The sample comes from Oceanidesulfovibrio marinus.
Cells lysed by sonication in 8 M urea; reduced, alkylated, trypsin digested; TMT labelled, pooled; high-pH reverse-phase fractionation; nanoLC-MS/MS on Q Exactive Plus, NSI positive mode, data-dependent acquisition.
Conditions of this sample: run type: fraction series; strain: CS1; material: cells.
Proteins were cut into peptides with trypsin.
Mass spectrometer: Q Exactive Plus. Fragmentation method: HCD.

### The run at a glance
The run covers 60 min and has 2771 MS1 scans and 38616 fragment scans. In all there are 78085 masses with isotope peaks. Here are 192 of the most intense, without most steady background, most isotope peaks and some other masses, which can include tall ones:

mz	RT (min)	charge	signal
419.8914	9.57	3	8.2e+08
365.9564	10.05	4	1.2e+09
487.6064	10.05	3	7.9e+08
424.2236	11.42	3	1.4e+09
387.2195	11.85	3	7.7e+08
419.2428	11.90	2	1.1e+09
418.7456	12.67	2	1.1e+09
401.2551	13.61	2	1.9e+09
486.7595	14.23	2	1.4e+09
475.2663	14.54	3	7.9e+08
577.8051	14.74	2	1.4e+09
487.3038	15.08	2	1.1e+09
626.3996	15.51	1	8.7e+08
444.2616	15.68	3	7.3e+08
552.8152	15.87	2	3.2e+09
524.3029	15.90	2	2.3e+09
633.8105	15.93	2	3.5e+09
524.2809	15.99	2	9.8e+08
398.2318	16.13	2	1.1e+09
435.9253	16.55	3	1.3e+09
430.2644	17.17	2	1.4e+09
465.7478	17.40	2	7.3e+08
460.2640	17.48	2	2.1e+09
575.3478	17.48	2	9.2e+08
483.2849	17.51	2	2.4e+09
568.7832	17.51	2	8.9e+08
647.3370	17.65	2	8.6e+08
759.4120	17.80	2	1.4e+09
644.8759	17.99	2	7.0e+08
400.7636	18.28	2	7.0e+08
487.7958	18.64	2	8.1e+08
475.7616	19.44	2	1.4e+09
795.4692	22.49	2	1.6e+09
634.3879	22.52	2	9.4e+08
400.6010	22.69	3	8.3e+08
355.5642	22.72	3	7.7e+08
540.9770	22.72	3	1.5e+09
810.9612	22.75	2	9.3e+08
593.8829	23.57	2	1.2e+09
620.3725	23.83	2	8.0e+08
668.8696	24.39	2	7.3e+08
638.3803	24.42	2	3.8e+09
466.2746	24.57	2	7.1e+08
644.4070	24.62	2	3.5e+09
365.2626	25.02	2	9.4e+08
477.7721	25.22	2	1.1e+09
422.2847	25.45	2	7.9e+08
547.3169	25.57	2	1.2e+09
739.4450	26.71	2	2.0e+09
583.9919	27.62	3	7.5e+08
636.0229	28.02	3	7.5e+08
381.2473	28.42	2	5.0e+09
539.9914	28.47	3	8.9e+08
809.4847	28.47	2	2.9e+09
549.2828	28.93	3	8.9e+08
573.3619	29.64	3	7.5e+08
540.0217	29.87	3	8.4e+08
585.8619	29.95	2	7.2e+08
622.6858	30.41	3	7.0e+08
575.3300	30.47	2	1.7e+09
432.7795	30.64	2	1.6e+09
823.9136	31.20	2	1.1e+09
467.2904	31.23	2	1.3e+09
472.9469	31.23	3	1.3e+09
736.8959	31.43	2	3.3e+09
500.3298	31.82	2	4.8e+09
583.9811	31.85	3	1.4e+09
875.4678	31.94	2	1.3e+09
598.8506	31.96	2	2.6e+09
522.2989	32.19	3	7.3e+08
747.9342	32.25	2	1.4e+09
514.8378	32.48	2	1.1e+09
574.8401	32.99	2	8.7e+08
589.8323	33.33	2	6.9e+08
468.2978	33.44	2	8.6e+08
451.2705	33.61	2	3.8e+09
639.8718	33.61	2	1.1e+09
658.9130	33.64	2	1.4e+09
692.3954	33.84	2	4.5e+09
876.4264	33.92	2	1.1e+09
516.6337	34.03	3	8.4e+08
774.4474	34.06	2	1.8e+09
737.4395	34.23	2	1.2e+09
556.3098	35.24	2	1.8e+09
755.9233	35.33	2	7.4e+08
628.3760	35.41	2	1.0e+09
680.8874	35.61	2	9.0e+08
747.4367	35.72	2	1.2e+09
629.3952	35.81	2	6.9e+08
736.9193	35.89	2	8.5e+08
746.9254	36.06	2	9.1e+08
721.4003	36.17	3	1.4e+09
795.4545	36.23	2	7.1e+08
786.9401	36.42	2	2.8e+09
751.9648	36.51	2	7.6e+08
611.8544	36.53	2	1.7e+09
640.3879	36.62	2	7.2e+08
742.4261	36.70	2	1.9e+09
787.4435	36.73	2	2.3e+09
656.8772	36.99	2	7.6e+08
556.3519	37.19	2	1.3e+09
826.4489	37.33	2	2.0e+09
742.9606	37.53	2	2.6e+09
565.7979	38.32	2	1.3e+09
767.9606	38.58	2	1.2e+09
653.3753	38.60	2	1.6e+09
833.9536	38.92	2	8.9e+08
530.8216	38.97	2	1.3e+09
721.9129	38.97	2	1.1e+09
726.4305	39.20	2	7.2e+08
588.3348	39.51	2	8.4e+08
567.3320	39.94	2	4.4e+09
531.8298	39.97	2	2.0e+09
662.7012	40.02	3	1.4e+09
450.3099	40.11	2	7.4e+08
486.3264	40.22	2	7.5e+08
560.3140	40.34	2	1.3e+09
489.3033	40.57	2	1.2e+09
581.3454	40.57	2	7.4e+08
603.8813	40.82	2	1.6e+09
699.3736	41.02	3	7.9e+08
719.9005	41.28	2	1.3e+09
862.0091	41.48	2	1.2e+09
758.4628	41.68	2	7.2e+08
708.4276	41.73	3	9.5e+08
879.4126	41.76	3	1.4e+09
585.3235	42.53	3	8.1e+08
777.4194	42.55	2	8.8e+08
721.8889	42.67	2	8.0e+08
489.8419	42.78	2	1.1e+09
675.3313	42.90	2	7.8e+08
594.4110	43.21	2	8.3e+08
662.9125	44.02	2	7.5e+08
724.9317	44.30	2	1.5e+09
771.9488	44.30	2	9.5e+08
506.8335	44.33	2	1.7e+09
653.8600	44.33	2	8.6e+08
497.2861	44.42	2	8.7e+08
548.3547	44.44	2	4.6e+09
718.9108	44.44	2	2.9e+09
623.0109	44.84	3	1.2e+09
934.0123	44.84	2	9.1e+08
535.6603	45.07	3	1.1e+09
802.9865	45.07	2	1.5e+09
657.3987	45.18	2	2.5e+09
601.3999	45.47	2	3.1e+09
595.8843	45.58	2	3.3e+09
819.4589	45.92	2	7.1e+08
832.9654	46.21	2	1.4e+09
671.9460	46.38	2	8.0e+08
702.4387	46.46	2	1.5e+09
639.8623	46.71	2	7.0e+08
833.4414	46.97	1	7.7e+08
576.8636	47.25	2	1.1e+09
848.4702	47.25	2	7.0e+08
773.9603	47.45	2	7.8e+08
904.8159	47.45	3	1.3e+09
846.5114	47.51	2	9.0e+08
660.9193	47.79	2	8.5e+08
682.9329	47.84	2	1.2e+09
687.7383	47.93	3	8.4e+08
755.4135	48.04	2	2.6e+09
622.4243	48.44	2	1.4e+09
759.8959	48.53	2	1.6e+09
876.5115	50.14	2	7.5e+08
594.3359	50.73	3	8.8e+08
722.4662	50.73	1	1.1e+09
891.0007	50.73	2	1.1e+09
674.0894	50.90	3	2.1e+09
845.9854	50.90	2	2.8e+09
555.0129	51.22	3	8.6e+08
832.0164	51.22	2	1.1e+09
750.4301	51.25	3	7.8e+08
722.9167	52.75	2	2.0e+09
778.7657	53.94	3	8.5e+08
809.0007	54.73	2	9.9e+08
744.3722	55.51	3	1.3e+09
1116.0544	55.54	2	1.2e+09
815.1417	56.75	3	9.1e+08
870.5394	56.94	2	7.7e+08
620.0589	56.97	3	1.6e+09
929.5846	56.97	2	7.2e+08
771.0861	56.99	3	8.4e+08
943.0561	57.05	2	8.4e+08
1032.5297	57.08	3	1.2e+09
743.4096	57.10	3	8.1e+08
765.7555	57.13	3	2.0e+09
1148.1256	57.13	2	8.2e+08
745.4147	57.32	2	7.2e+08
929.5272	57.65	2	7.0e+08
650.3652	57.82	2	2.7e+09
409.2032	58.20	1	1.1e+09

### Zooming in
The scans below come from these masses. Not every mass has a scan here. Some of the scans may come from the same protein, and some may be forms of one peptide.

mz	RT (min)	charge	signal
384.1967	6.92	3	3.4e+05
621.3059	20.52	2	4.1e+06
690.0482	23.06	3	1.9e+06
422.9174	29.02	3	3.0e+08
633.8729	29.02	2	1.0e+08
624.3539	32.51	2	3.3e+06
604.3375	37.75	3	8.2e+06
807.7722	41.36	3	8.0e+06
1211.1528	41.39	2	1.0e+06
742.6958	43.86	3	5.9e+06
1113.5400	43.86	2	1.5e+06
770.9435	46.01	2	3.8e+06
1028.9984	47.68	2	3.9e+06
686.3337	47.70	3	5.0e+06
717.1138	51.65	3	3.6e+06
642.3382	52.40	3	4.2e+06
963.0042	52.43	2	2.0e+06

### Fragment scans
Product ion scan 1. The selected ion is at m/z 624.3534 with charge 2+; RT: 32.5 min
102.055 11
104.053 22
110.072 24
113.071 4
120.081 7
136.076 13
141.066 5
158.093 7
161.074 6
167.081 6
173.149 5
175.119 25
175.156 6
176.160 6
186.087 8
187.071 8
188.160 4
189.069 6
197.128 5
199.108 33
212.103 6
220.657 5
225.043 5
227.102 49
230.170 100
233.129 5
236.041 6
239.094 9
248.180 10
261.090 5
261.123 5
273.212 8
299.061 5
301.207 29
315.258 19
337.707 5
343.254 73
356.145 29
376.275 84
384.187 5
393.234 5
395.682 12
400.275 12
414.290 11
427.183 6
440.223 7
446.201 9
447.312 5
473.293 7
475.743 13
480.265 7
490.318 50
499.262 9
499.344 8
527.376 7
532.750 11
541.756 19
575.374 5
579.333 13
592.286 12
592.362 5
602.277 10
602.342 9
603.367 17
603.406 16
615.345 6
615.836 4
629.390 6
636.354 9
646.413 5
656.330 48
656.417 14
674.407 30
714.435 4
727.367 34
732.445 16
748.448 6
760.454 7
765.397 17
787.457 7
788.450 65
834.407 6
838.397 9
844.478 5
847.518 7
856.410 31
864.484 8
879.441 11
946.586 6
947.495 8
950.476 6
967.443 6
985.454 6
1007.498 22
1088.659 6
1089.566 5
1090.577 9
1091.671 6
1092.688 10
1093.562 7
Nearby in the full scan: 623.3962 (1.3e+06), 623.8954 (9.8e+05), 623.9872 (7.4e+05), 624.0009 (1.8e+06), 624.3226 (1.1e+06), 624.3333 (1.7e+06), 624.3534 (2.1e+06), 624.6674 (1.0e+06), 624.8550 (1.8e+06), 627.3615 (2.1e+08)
Proposed peptide: [TMT6plex]-ALLEMGTQR, probability 90%
Protein: Peptidase M16 (E8L03_09480, A0ABX6NEW2)
Explained peaks: {"102.06": "immonium E", "104.05": "immonium M", "158.09": "y1-NH3", "175.12": "y1", "230.17": "intact tag", "273.21": "a1", "301.21": "b1", "414.29": "b2", "527.38": "b3", "592.29": "y5", "615.35": "precursor-H2O(2+)", "615.84": "precursor-NH3(2+)", "656.42": "b4", "787.46": "b5", "834.41": "y7", "844.48": "b6", "947.50": "y8"}

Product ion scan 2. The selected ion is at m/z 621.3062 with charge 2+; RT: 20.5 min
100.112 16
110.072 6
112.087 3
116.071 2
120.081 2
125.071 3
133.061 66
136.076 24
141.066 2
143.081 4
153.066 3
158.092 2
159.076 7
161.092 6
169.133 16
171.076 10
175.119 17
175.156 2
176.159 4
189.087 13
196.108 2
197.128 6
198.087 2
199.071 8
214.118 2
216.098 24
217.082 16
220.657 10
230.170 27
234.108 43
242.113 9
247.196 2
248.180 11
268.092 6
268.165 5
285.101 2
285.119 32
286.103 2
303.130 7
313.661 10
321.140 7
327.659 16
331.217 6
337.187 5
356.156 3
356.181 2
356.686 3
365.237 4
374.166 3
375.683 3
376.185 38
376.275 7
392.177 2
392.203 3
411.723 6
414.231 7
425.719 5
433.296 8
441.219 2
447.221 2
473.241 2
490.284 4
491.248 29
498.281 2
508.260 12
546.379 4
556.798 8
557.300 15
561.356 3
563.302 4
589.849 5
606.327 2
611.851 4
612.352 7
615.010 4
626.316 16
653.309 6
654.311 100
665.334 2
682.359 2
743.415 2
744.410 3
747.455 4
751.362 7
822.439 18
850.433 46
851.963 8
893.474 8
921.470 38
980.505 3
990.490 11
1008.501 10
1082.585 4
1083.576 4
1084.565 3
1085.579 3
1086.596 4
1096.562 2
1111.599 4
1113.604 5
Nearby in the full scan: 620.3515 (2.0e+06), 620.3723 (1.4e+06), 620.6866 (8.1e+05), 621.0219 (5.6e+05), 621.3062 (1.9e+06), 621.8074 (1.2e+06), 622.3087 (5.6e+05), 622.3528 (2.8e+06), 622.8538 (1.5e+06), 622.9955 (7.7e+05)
Proposed peptide: [TMT6plex]-TC[Carbamidomethyl]YPVASTN, probability 99%
Protein: Peptidase M16 (E8L03_09480, A0ABX6NEW2)
Explained peaks: {"133.06": "y1", "136.08": "immonium Y", "141.07": "int(AS-H2O)", "159.08": "int(AS)", "161.09": "int(ST-CO)", "169.13": "int(PV-CO)", "171.08": "int(ST-H2O)", "189.09": "int(ST)", "197.13": "int(PV)", "216.10": "y2-H2O", "217.08": "y2-NH3", "230.17": "intact tag", "234.11": "y2", "268.17": "int(PVA)", "303.13": "y3-H2O", "321.14": "y3", "331.22": "b1", "374.17": "y4-H2O", "392.18": "y4", "473.24": "b2-H2O", "491.25": "b2", "626.32": "a3", "654.31": "b3", "751.36": "b4", "822.44": "a5", "850.43": "b5", "893.47": "a6", "921.47": "b6", "980.51": "a7", "990.49": "b7-H2O", "1008.50": "b7"}

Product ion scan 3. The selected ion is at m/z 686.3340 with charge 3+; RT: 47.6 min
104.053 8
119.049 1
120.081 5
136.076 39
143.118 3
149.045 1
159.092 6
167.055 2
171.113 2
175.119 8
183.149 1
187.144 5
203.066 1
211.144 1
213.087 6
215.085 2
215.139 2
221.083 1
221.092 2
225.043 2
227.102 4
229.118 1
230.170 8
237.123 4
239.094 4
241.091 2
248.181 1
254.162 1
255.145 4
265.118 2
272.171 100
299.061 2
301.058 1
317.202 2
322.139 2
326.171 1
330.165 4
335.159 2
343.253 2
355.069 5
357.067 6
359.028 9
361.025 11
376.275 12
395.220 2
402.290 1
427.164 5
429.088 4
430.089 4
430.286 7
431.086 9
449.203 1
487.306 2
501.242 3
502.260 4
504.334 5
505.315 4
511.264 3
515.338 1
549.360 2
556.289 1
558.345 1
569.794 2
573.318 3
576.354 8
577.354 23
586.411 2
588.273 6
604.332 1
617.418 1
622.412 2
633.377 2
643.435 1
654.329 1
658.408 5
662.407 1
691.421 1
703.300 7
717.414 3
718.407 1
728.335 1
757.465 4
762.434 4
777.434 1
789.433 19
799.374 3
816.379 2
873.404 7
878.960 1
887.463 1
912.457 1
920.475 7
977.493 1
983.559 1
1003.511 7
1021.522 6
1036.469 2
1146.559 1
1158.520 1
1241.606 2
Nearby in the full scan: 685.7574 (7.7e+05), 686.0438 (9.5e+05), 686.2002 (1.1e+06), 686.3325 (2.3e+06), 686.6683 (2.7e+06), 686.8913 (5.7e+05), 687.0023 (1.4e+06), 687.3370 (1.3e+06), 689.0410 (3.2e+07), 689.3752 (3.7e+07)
Proposed peptide: [TMT6plex]-SIFPDMTYGLDSGGDPR, probability 99%
Protein: Peptidase M16 (E8L03_09480, A0ABX6NEW2)
Explained peaks: {"104.05": "immonium M", "120.08": "immonium F", "136.08": "immonium Y", "143.12": "int(GL-CO)", "171.11": "int(GL)", "175.12": "y1", "203.07": "int(DS)", "213.09": "int(PD)", "221.09": "int(YG)", "229.12": "int(LD)", "230.17": "intact tag", "237.12": "int(TY-CO)", "254.16": "y2-H2O", "255.15": "y2-NH3", "265.12": "int(TY)", "272.17": "y2", "317.20": "b1", "322.14": "int(TYG)", "402.29": "a2", "430.29": "b2", "449.20": "int(YGLD)", "501.24": "y5", "549.36": "a3", "577.35": "b3", "588.27": "y6", "703.30": "y7", "789.43": "b5", "816.38": "y8", "873.40": "y9", "920.48": "b6", "1003.51": "b7-H2O", "1021.52": "b7", "1036.47": "y10", "1241.61": "b9"}

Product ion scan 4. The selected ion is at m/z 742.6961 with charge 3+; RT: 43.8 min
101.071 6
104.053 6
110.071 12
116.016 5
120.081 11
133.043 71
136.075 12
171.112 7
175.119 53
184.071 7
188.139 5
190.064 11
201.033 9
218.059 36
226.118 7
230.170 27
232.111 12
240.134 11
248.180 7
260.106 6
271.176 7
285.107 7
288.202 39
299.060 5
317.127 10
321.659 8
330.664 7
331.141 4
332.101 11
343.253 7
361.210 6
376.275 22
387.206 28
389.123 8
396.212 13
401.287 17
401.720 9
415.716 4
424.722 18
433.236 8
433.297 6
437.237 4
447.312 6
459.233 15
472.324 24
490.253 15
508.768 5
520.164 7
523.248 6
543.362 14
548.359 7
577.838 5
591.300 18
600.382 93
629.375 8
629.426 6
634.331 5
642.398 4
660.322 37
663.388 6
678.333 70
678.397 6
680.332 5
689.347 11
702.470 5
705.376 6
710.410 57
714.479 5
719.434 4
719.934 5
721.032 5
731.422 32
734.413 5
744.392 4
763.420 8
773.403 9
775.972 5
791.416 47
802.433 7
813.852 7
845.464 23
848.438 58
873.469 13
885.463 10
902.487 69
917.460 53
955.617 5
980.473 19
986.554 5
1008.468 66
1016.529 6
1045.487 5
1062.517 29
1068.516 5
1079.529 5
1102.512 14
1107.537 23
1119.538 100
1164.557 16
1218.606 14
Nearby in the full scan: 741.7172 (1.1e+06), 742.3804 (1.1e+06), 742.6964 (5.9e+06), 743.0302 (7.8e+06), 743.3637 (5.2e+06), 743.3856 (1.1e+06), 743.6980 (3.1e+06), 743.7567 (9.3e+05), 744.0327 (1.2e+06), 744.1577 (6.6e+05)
Proposed peptide: [TMT6plex]-METSLGC[Carbamidomethyl]VGC[Carbamidomethyl]GNMGAAILR, probability 99%
Protein: Pyrroline-5-carboxylate reductase (proC, A0A6P1ZEE9)
Explained peaks: {"104.05": "immonium M", "133.04": "immonium C(cam)", "171.11": "int(LG)", "175.12": "y1", "190.06": "int(GC[Carbamidomethyl]-CO)", "218.06": "int(GC[Carbamidomethyl])", "230.17": "intact tag", "232.11": "int(C[Carbamidomethyl]V-CO)", "260.11": "int(C[Carbamidomethyl]V)", "271.18": "y2-NH3", "288.20": "y2", "317.13": "int(GC[Carbamidomethyl]V)", "331.14": "int(LGC[Carbamidomethyl])", "332.10": "int(C[Carbamidomethyl]GN)", "361.21": "b1", "389.12": "int(GC[Carbamidomethyl]GN)", "401.29": "y3", "472.32": "y4", "490.25": "b2", "523.25": "y10-NH3(2+)", "543.36": "y5", "591.30": "b3", "600.38": "y6", "660.32": "b4-H2O", "678.33": "b4", "731.42": "y7", "763.42": "a5", "773.40": "b5-H2O", "791.42": "b5", "845.46": "y8", "848.44": "b6", "885.46": "y9-NH3", "902.49": "y9", "980.47": "a7", "1008.47": "b7", "1045.49": "y10-NH3", "1062.52": "y10", "1102.51": "y11-NH3", "1107.54": "b8", "1119.54": "y11", "1164.56": "b9", "1218.61": "y12"}

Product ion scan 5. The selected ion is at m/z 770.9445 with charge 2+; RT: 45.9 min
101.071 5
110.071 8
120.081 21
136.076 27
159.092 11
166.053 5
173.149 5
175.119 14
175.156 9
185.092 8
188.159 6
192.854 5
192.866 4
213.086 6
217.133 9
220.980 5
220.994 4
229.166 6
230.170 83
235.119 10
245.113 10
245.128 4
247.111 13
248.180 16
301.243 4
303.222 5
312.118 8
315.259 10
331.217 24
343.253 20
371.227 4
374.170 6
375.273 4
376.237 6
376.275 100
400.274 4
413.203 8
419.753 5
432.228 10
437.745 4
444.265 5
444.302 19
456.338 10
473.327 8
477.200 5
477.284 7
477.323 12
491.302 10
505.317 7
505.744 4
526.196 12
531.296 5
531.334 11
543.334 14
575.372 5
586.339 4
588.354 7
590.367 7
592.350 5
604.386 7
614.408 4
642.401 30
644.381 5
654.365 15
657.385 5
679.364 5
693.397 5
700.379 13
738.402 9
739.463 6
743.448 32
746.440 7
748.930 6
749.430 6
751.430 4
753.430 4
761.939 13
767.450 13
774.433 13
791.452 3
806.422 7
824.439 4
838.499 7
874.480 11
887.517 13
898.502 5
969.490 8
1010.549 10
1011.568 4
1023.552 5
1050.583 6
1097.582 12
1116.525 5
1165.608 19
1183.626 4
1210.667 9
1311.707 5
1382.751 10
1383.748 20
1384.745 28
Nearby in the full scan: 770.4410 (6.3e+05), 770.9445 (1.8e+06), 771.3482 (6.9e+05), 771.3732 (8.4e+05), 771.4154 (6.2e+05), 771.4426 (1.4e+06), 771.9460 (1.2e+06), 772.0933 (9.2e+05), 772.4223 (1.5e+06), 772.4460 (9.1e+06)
Proposed peptide: [TMT6plex]-TLSGWLYDK[TMT6plex], probability 99%
Protein: Peptidase M16 (E8L03_09480, A0ABX6NEW2)
Explained peaks: {"136.08": "immonium Y", "159.09": "immonium W", "230.17": "intact tag", "303.22": "a1", "331.22": "b1", "376.28": "y1", "444.30": "b2", "491.30": "y2", "531.33": "b3", "588.35": "b4", "654.37": "y3", "746.44": "a5", "761.94": "precursor-H2O(2+)", "767.45": "y4", "774.43": "b5", "887.52": "b6", "1010.55": "y6", "1050.58": "b7", "1097.58": "y7", "1165.61": "b8", "1210.67": "y8"}
Likely also present: [TMT6plex]-VGFESGYMPFEM[Oxidation]TDTK[TMT6plex], 3+, precursor 771.71. Ions: y2 477.32, y3 592.35, y4 693.40, b6 806.42, b7 969.49

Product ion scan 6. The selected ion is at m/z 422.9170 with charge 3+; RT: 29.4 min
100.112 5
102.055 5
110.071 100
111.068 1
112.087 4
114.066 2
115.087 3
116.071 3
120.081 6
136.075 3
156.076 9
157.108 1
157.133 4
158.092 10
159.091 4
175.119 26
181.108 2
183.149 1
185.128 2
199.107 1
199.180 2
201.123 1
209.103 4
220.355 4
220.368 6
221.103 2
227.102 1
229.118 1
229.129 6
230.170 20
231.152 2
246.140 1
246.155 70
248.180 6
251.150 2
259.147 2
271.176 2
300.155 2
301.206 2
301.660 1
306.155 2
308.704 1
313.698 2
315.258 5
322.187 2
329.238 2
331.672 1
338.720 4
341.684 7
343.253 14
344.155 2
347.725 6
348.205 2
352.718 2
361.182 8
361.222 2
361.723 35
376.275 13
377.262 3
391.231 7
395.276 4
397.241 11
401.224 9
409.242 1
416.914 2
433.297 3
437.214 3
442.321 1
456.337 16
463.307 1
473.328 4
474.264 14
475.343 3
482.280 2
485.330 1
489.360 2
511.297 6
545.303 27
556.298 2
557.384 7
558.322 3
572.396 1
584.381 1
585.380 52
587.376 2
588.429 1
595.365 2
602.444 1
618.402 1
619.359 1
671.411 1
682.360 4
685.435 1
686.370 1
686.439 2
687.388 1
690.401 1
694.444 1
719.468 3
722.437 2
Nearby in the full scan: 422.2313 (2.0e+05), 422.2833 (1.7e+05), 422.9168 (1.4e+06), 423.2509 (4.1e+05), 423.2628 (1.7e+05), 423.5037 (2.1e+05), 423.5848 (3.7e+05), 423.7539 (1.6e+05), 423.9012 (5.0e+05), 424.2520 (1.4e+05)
Proposed peptide: [TMT6plex]-ILEHALDAR, probability 99%
Protein: Peptidase M16 (E8L03_09480, A0ABX6NEW2)
Explained peaks: {"102.06": "immonium E", "110.07": "immonium H", "112.09": "immonium R-NH3", "157.11": "y1-H2O", "157.13": "int(AL-CO)", "158.09": "y1-NH3", "175.12": "y1", "181.11": "int(HA-CO)", "185.13": "int(AL)", "201.12": "int(LD-CO)", "209.10": "int(HA)", "229.12": "int(LD)", "229.13": "y2-NH3", "230.17": "intact tag", "246.16": "y2", "300.16": "int(ALD)", "315.26": "a1", "322.19": "int(HAL)", "341.68": "y6(2+)", "343.25": "b1", "344.16": "y3-NH3", "352.72": "b4-H2O(2+)", "361.18": "y3", "361.72": "b4(2+)", "397.24": "b5(2+)", "416.91": "precursor-H2O(3+)", "437.21": "int(HALD)", "456.34": "b2", "474.26": "y4", "511.30": "b7(2+)", "545.30": "y5", "557.38": "a3", "585.38": "b3", "682.36": "y6", "694.44": "a4", "722.44": "b4"}

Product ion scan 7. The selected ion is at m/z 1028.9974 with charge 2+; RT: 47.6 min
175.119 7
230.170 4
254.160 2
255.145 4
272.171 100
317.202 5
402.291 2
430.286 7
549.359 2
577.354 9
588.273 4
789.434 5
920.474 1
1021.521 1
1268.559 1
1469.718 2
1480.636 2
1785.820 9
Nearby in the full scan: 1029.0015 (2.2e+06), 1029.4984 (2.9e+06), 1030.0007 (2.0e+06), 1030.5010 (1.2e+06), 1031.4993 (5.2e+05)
Same neutral mass as scan 3, in a different charge state and at about the same time. Shared peaks include that scan's b2, b3, b5, b6, b7, y1, y2 and y6.
Proposed peptide: [TMT6plex]-SIFPDMTYGLDSGGDPR, probability 99%
Protein: Peptidase M16 (E8L03_09480, A0ABX6NEW2)
Explained peaks: {"175.12": "y1", "230.17": "intact tag", "254.16": "y2-H2O", "255.15": "y2-NH3", "272.17": "y2", "317.20": "b1", "402.29": "a2", "430.29": "b2", "549.36": "a3", "577.35": "b3", "588.27": "y6", "789.43": "b5", "920.47": "b6", "1021.52": "b7", "1268.56": "y12", "1469.72": "b11", "1480.64": "y14", "1785.82": "b15"}

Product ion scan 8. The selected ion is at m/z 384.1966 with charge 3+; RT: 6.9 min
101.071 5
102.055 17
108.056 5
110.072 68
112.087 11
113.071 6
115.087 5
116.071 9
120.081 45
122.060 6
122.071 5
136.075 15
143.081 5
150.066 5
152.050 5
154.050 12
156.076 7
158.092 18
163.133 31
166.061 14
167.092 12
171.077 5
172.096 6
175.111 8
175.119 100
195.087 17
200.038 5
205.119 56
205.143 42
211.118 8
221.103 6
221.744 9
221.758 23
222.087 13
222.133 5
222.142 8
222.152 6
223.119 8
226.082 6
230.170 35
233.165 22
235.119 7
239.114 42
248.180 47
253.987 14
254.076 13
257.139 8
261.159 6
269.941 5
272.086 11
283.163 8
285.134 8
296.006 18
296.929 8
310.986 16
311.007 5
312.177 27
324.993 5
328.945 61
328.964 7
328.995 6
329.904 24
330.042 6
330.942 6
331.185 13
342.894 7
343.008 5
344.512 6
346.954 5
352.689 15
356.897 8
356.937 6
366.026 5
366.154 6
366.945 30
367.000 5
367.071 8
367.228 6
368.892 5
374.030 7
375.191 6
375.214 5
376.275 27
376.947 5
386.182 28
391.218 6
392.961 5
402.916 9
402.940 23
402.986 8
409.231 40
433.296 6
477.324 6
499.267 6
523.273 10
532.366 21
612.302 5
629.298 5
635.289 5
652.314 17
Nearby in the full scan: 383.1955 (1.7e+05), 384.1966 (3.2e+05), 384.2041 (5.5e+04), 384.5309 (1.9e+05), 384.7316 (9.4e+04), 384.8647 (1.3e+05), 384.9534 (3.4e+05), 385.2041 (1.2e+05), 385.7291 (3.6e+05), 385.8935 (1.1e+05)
Proposed peptide: THFLENPHR, probability 99%
Protein: Peptidase M16 (E8L03_09480, A0ABX6NEW2)
Explained peaks: {"102.06": "immonium E", "110.07": "immonium H", "112.09": "immonium R-NH3", "120.08": "immonium F", "158.09": "y1-NH3", "175.12": "y1", "205.12": "y3(2+)", "211.12": "a2", "221.10": "b2-H2O", "239.11": "b2", "312.18": "y2", "386.18": "b3", "391.22": "y3-H2O", "409.23": "y3", "499.27": "b4", "523.27": "y4", "635.29": "y5-NH3", "652.31": "y5"}

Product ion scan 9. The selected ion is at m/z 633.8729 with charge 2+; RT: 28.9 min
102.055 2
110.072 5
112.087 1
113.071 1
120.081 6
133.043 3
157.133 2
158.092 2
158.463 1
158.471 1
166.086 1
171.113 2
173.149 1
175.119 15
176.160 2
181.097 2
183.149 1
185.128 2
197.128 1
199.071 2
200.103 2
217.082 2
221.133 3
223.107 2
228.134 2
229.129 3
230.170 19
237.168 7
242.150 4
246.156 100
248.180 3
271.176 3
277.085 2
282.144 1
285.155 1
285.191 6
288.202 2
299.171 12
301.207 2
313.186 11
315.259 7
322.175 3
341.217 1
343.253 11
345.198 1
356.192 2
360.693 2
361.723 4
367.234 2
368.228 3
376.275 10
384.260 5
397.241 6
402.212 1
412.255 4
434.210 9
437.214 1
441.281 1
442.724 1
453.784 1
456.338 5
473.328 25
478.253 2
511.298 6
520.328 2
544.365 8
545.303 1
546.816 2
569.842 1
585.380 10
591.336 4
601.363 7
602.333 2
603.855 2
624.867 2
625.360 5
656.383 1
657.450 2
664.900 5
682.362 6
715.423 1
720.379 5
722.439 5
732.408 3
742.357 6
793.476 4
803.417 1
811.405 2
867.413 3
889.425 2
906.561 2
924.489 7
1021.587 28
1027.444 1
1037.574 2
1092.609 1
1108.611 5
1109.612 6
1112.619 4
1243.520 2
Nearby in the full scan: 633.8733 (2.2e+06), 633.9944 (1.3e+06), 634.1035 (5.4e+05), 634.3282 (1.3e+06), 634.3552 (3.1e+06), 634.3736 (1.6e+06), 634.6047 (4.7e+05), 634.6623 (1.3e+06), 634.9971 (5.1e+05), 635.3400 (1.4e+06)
The same neutral mass as scan 6, at another charge. Shared peaks include that scan's b4, b4(2+), b5(2+), b7(2+), y1, y2, y5 and y6.
Proposed peptide: [TMT6plex]-ILEHALDAR, probability 99%
Protein: Peptidase M16 (E8L03_09480, A0ABX6NEW2)
Explained peaks: {"102.06": "immonium E", "110.07": "immonium H", "112.09": "immonium R-NH3", "157.13": "int(AL-CO)", "158.09": "y1-NH3", "175.12": "y1", "185.13": "int(AL)", "229.13": "y2-NH3", "230.17": "intact tag", "246.16": "y2", "315.26": "a1", "343.25": "b1", "361.72": "b4(2+)", "397.24": "b5(2+)", "437.21": "int(HALD)", "453.78": "b6(2+)", "456.34": "b2", "511.30": "b7(2+)", "545.30": "y5", "546.82": "b8(2+)", "585.38": "b3", "624.87": "precursor-H2O(2+)", "625.36": "precursor-NH3(2+)", "682.36": "y6", "722.44": "b4", "793.48": "b5", "811.41": "y7", "906.56": "b6", "924.49": "y8", "1021.59": "b7"}
Likely also present: [TMT6plex]-TM[Oxidation]LEM[Oxidation]C[Carbamidomethyl]SEIAPK[TMT6plex], 3+, precursor 633.99. Ions: y1 376.28, y2 473.33, b2 478.25, y3 544.37, b3 591.34, y4 657.45, b4 720.38, b5 867.41, b6 1027.44, b8 1243.52

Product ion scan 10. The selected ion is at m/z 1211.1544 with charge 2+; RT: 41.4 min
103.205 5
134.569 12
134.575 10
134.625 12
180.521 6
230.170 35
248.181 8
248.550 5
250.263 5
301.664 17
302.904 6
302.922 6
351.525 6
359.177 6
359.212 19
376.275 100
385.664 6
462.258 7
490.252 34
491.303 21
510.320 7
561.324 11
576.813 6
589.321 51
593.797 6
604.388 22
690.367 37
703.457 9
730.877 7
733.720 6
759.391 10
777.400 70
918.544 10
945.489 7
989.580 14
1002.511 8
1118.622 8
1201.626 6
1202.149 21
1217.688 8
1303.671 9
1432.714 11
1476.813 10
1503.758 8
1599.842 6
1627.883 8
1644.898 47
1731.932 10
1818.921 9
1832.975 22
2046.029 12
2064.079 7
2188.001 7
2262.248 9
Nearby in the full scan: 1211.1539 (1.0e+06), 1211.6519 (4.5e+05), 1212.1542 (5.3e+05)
Proposed peptide: [TMT6plex]-EMVTSPAGTTVEATNVLDK[TMT6plex], probability 99%
Protein: Pyrroline-5-carboxylate reductase (proC, A0A6P1ZEE9)
Explained peaks: {"230.17": "intact tag", "359.21": "b1", "376.28": "y1", "462.26": "a2", "490.25": "b2", "491.30": "y2", "561.32": "a3", "589.32": "b3", "604.39": "y3", "690.37": "b4", "703.46": "y4", "759.39": "b5-H2O", "777.40": "b5", "918.54": "y6", "945.49": "b7", "989.58": "y7", "1002.51": "b8", "1118.62": "y8", "1202.15": "precursor-H2O(2+)", "1217.69": "y9", "1303.67": "b11", "1432.71": "b12", "1476.81": "y12", "1503.76": "b13", "1627.88": "y14-NH3", "1644.90": "y14", "1731.93": "y15", "1832.98": "y16", "2046.03": "b18"}

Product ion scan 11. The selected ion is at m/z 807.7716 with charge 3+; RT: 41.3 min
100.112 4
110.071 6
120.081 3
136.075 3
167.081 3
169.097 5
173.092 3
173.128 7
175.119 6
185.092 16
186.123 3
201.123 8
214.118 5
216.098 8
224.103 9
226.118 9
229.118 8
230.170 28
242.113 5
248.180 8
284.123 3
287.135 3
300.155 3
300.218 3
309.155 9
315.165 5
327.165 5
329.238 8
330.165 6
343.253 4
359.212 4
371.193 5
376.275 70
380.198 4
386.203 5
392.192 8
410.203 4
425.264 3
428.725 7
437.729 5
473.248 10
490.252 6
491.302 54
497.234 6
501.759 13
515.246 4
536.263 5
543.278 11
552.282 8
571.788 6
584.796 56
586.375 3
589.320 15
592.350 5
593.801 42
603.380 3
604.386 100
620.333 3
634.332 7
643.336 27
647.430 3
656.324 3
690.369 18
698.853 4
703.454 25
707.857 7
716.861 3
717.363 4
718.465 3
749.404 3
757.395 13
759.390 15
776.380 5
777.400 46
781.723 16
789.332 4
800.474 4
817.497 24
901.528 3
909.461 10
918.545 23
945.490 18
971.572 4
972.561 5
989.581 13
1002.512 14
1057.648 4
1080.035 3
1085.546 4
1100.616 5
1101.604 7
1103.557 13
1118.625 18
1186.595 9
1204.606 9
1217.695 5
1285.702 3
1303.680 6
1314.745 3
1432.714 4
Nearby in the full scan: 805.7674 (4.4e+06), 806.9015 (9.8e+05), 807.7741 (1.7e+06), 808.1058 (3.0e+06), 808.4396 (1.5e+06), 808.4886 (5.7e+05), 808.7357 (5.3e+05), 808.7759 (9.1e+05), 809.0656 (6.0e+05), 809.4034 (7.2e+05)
The same neutral mass as scan 10, at another charge and at about the same time. Shared peaks include scan 10's y1, y2, y3, y4, y6, y7, y8 and y9.
Proposed peptide: [TMT6plex]-EMVTSPAGTTVEATNVLDK[TMT6plex], probability 99%
Protein: Pyrroline-5-carboxylate reductase (proC, A0A6P1ZEE9)
Explained peaks: {"167.08": "int(SP-H2O)", "169.10": "int(PA)", "173.09": "int(AT)", "173.13": "int(VT-CO)", "185.09": "int(SP)", "186.12": "int(NV-CO)", "201.12": "int(VT)", "214.12": "int(NV)", "216.10": "int(TN)", "226.12": "int(PAG)", "229.12": "int(VE)", "230.17": "intact tag", "287.14": "int(ATN)", "300.16": "int(VEA)", "315.17": "int(TNV)", "327.17": "int(PAGT)", "330.17": "int(TVE)", "359.21": "b1", "376.28": "y1", "386.20": "int(ATNV)", "490.25": "b2", "491.30": "y2", "586.38": "y3-H2O", "589.32": "b3", "604.39": "y3", "690.37": "b4", "703.45": "y4", "749.40": "a5", "759.39": "b5-H2O", "777.40": "b5", "800.47": "y5-NH3", "817.50": "y5", "918.55": "y6", "945.49": "b7", "971.57": "y7-H2O", "972.56": "y7-NH3", "989.58": "y7", "1002.51": "b8", "1085.55": "b9-H2O", "1100.62": "y8-H2O", "1101.60": "y8-NH3", "1103.56": "b9", "1118.63": "y8", "1186.60": "b10-H2O", "1204.61": "b10", "1217.70": "y9", "1303.68": "b11", "1432.71": "b12"}

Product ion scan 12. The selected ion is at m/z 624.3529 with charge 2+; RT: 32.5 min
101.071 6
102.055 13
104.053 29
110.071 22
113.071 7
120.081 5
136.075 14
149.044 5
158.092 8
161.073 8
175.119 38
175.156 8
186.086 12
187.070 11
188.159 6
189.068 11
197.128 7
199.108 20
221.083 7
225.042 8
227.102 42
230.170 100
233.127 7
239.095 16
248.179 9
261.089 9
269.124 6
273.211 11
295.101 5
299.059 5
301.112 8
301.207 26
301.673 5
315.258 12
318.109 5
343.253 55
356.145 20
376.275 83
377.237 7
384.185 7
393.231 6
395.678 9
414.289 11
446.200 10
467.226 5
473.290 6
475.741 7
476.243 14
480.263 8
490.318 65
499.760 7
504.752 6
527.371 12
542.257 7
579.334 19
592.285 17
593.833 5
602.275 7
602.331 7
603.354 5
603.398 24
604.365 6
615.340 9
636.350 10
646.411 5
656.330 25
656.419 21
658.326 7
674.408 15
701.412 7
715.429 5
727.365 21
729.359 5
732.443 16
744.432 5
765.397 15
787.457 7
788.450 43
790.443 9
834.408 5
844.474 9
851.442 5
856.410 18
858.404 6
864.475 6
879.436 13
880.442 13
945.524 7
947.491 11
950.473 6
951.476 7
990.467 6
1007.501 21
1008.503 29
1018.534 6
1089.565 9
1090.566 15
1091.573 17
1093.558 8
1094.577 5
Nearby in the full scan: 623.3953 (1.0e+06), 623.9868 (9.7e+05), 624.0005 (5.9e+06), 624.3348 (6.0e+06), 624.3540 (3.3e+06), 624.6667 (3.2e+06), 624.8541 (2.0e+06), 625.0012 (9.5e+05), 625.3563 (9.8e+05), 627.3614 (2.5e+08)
Same precursor as scan 1 and at about the same time. Shared peaks include scan 1's b3, b4, b5, b6, y1, y5, y7 and y8.
Proposed peptide: [TMT6plex]-ALLEMGTQR, probability 99%
Protein: Peptidase M16 (E8L03_09480, A0ABX6NEW2)
Explained peaks: {"101.07": "immonium Q", "102.06": "immonium E", "104.05": "immonium M", "158.09": "y1-NH3", "175.12": "y1", "230.17": "intact tag", "273.21": "a1", "301.21": "b1", "414.29": "b2", "527.37": "b3", "592.29": "y5", "615.34": "precursor-H2O(2+)", "656.42": "b4", "787.46": "b5", "834.41": "y7", "844.47": "b6", "945.52": "b7", "947.49": "y8"}

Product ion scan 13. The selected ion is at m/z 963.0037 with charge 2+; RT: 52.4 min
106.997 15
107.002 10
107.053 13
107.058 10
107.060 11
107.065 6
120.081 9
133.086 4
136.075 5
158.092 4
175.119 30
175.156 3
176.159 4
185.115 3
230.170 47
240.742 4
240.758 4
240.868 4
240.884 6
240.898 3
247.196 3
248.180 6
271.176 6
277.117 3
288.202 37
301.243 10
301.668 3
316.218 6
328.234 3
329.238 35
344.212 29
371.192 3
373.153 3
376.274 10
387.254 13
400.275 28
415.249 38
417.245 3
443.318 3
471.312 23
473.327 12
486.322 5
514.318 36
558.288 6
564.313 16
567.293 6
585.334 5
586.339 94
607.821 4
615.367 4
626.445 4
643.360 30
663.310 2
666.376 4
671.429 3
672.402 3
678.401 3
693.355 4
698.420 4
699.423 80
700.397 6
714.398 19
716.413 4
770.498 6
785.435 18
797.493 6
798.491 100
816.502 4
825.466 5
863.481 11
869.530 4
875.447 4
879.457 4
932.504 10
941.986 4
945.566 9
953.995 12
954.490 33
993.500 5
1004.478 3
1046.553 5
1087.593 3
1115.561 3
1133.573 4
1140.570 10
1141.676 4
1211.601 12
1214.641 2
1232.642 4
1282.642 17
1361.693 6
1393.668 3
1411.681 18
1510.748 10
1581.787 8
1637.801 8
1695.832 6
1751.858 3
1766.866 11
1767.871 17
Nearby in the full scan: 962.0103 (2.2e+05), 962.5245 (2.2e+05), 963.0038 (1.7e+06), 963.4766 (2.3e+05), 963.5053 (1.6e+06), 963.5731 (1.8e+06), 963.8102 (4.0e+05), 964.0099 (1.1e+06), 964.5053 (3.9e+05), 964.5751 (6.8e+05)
Proposed peptide: [TMT6plex]-NAVEAAFNSVEFELR, probability 99%
Protein: Peptidase M16 (E8L03_09480, A0ABX6NEW2)
Explained peaks: {"120.08": "immonium F", "158.09": "y1-NH3", "175.12": "y1", "230.17": "intact tag", "271.18": "y2-NH3", "288.20": "y2", "316.22": "a1", "344.21": "b1", "371.19": "int(AVEA)", "387.25": "a2", "415.25": "b2", "417.25": "y3", "486.32": "a3", "514.32": "b3", "564.31": "y4", "615.37": "a4", "643.36": "b4", "693.36": "y5", "714.40": "b5", "785.44": "b6", "879.46": "y7", "932.50": "b7", "954.00": "precursor-H2O(2+)", "954.49": "precursor-NH3(2+)", "993.50": "y8", "1046.55": "b8", "1115.56": "b9-H2O", "1133.57": "b9", "1140.57": "y9", "1211.60": "y10", "1214.64": "b10-H2O", "1232.64": "b10", "1282.64": "y11", "1361.69": "b11", "1393.67": "y12-H2O", "1411.68": "y12", "1510.75": "y13", "1581.79": "y14", "1637.80": "b13"}

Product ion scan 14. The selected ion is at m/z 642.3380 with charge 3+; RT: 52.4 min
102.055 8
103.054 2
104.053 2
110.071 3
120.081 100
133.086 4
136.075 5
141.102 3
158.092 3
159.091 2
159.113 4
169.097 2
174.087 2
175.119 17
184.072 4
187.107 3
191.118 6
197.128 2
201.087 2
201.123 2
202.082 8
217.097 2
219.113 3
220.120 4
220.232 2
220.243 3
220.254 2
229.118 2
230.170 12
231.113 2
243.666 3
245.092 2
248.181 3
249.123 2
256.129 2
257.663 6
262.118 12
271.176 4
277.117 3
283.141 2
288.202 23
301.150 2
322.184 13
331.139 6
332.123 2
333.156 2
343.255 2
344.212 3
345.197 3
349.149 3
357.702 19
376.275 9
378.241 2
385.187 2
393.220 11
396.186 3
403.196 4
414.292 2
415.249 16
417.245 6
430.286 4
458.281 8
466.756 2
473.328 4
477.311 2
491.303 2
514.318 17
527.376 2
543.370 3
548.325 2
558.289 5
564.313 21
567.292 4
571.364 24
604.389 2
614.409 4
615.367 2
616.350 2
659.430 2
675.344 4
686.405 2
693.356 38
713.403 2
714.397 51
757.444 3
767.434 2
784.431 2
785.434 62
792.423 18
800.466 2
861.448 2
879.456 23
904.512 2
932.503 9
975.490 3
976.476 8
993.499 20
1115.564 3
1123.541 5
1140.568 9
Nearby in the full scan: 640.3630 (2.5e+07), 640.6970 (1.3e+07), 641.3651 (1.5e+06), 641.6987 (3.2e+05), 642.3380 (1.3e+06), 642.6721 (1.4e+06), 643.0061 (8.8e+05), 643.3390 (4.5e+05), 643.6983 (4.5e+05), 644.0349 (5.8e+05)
Same neutral mass as scan 13, at another charge and at about the same time. The peaks in common include that scan's y1, y2, y3, y4, y5, y7, y8 and y9.
Proposed peptide: [TMT6plex]-NAVEAAFNSVEFELR, probability 99%
Protein: Peptidase M16 (E8L03_09480, A0ABX6NEW2)
Explained peaks: {"102.06": "immonium E", "120.08": "immonium F", "158.09": "y1-NH3", "159.11": "int(SV-CO)", "169.10": "int(SV-H2O)", "174.09": "int(NS-CO)", "175.12": "y1", "184.07": "int(NS-H2O)", "187.11": "int(SV)", "191.12": "int(AF-CO)", "201.09": "int(EA)", "201.12": "int(VE-CO)", "202.08": "int(NS)", "219.11": "int(AF)", "229.12": "int(VE)", "230.17": "intact tag", "249.12": "int(EF-CO)", "262.12": "int(FN)", "271.18": "y2-NH3", "277.12": "int(EF)", "283.14": "int(NSV-H2O)", "288.20": "y2", "301.15": "int(NSV)", "331.14": "int(FNS-H2O)", "333.16": "int(AFN)", "344.21": "b1", "349.15": "int(FNS)", "415.25": "b2", "417.25": "y3", "514.32": "b3", "564.31": "y4", "675.34": "y5-H2O", "686.41": "a5", "693.36": "y5", "714.40": "b5", "757.44": "a6", "785.43": "b6", "792.42": "y6", "861.45": "y7-H2O", "879.46": "y7", "904.51": "a7", "932.50": "b7", "975.49": "y8-H2O", "976.48": "y8-NH3", "993.50": "y8", "1115.56": "b9-H2O", "1123.54": "y9-NH3", "1140.57": "y9"}

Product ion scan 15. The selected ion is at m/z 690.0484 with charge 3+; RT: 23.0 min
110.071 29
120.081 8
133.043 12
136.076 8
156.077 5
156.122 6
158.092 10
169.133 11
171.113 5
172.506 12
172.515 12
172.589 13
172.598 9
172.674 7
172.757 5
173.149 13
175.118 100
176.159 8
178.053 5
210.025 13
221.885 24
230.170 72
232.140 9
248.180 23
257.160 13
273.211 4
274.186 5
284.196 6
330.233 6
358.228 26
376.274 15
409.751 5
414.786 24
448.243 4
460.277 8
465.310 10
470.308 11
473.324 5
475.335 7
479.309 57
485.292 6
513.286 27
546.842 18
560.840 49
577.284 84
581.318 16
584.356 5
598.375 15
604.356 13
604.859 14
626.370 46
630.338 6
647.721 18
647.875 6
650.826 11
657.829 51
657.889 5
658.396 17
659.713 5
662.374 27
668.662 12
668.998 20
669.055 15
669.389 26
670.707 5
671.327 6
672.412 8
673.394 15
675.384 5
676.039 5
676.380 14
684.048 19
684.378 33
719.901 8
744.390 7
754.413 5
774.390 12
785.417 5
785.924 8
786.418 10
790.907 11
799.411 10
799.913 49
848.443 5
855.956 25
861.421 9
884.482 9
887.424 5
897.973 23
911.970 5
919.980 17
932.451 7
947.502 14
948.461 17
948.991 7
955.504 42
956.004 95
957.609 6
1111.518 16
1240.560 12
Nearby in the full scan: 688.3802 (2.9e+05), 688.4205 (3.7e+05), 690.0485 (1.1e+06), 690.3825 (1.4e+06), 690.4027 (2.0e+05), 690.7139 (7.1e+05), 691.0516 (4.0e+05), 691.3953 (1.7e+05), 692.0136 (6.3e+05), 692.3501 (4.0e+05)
Proposed peptide: [TMT6plex]-QLK[TMT6plex]EYSSGSC[Carbamidomethyl]PVVR, probability 99%
Protein: Pyrroline-5-carboxylate reductase (proC, A0A6P1ZEE9)
Explained peaks: {"133.04": "immonium C(cam)", "136.08": "immonium Y", "158.09": "y1-NH3", "175.12": "y1", "230.17": "intact tag", "257.16": "y2-NH3", "274.19": "y2", "330.23": "a1", "358.23": "b1", "414.79": "b3(2+)", "470.31": "y4", "479.31": "b4(2+)", "560.84": "b5(2+)", "604.36": "b6(2+)", "604.86": "b6(2+) M+1", "630.34": "y5", "647.88": "b7(2+)", "676.38": "b8(2+)", "684.05": "precursor-H2O(3+)", "684.38": "precursor-H2O(3+) M+1", "719.90": "b9(2+)", "774.39": "y7", "790.91": "b10-H2O(2+)", "799.41": "y12(2+)", "799.91": "b10(2+)", "848.44": "b11(2+)", "855.96": "y13(2+)", "861.42": "y8", "897.97": "b12(2+)", "947.50": "b13(2+)", "948.46": "y9", "957.61": "b4", "1111.52": "y10", "1240.56": "y11"}

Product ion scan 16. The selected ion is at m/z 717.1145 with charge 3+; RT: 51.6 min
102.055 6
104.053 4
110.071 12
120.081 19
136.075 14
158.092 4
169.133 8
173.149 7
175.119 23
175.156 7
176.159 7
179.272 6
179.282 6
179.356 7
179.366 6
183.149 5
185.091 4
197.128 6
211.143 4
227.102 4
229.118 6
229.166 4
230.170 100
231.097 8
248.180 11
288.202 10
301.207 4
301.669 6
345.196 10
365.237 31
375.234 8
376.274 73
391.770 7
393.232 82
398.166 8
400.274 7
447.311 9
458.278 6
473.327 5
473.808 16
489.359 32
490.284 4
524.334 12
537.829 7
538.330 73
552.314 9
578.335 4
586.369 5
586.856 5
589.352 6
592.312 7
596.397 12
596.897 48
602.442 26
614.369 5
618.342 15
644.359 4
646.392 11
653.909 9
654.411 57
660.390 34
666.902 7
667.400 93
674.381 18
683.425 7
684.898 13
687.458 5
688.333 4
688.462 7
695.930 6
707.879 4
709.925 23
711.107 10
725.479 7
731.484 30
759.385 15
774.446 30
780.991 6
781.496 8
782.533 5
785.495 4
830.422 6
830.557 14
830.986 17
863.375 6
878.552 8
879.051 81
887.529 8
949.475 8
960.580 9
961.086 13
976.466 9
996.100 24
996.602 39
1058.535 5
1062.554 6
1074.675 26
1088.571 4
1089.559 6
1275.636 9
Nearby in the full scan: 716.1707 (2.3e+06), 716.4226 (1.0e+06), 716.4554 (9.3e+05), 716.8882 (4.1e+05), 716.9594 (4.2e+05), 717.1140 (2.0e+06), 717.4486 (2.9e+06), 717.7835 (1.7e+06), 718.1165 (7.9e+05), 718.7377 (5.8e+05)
Proposed peptide: [TMT6plex]-YPVK[TMT6plex]EPFVELLK[TMT6plex], probability 99%
Protein: Peptidase M16 (E8L03_09480, A0ABX6NEW2)
Explained peaks: {"102.06": "immonium E", "120.08": "immonium F", "136.08": "immonium Y", "169.13": "int(PV-CO)", "197.13": "int(PV)", "227.10": "int(EP)", "229.12": "int(VE)", "230.17": "intact tag", "365.24": "a1", "376.27": "y1", "393.23": "b1", "473.81": "b4(2+)", "489.36": "y2", "490.28": "b2", "538.33": "b5(2+)", "586.37": "y11(3+)", "586.86": "b6(2+)", "589.35": "b3", "602.44": "y3", "660.39": "b7(2+)", "683.43": "int(PVK[TMT6plex]E)", "709.93": "b8(2+)", "711.11": "precursor-H2O(3+)", "731.48": "y4", "774.45": "b9(2+)", "780.99": "y9(2+)", "781.50": "y9(2+) M+1", "830.56": "y5", "830.99": "b10(2+)", "879.05": "y11(2+)", "887.53": "b11(2+)", "1074.68": "y7"}
Likely also present: [TMT6plex]-DLWDAVESLR, 2+, precursor 716.89. Ions: y1 175.12, y2 288.20, y3 375.23, b2 458.28, b3 644.36, y6 674.38, b4 759.39, b5 830.42, b7 1058.54, y9 1088.57

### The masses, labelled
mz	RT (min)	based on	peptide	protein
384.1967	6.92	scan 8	THFLENPHR	Peptidase M16 (A0ABX6NEW2)
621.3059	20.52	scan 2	[TMT6plex]-TC[Carbamidomethyl]YPVASTN	Peptidase M16 (A0ABX6NEW2)
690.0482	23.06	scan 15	[TMT6plex]-QLK[TMT6plex]EYSSGSC[Carbamidomethyl]PVVR	proC
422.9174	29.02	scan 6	[TMT6plex]-ILEHALDAR	Peptidase M16 (A0ABX6NEW2)
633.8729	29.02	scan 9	[TMT6plex]-ILEHALDAR	Peptidase M16 (A0ABX6NEW2)
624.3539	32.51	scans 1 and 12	[TMT6plex]-ALLEMGTQR	Peptidase M16 (A0ABX6NEW2)
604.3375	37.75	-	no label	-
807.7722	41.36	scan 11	[TMT6plex]-EMVTSPAGTTVEATNVLDK[TMT6plex]	proC
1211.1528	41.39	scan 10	[TMT6plex]-EMVTSPAGTTVEATNVLDK[TMT6plex]	proC
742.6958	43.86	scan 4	[TMT6plex]-METSLGC[Carbamidomethyl]VGC[Carbamidomethyl]GNMGAAILR	proC
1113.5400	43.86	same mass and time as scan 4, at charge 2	[TMT6plex]-METSLGC[Carbamidomethyl]VGC[Carbamidomethyl]GNMGAAILR	proC
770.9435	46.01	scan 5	[TMT6plex]-TLSGWLYDK[TMT6plex]	Peptidase M16 (A0ABX6NEW2)
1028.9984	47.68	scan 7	[TMT6plex]-SIFPDMTYGLDSGGDPR	Peptidase M16 (A0ABX6NEW2)
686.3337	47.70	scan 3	[TMT6plex]-SIFPDMTYGLDSGGDPR	Peptidase M16 (A0ABX6NEW2)
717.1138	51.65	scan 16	[TMT6plex]-YPVK[TMT6plex]EPFVELLK[TMT6plex]	Peptidase M16 (A0ABX6NEW2)
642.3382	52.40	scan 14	[TMT6plex]-NAVEAAFNSVEFELR	Peptidase M16 (A0ABX6NEW2)
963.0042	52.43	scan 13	[TMT6plex]-NAVEAAFNSVEFELR	Peptidase M16 (A0ABX6NEW2)

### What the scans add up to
- Scans 1, 2, 3, 5, 6, 7, 8, 9, 12, 13, 14 and 16: 8 peptides of Peptidase M16 (E8L03_09480, A0ABX6NEW2). These scans cover residues 77-88, 104-112, 181-197, 380-394, 411-419, 451-459, 547-555 and 583-591 of its 985 residues.
- Scans 4, 10, 11 and 15: 3 peptides of Pyrroline-5-carboxylate reductase (proC, A0A6P1ZEE9). These scans cover residues 1-19, 101-114 and 225-243 of its 266 residues.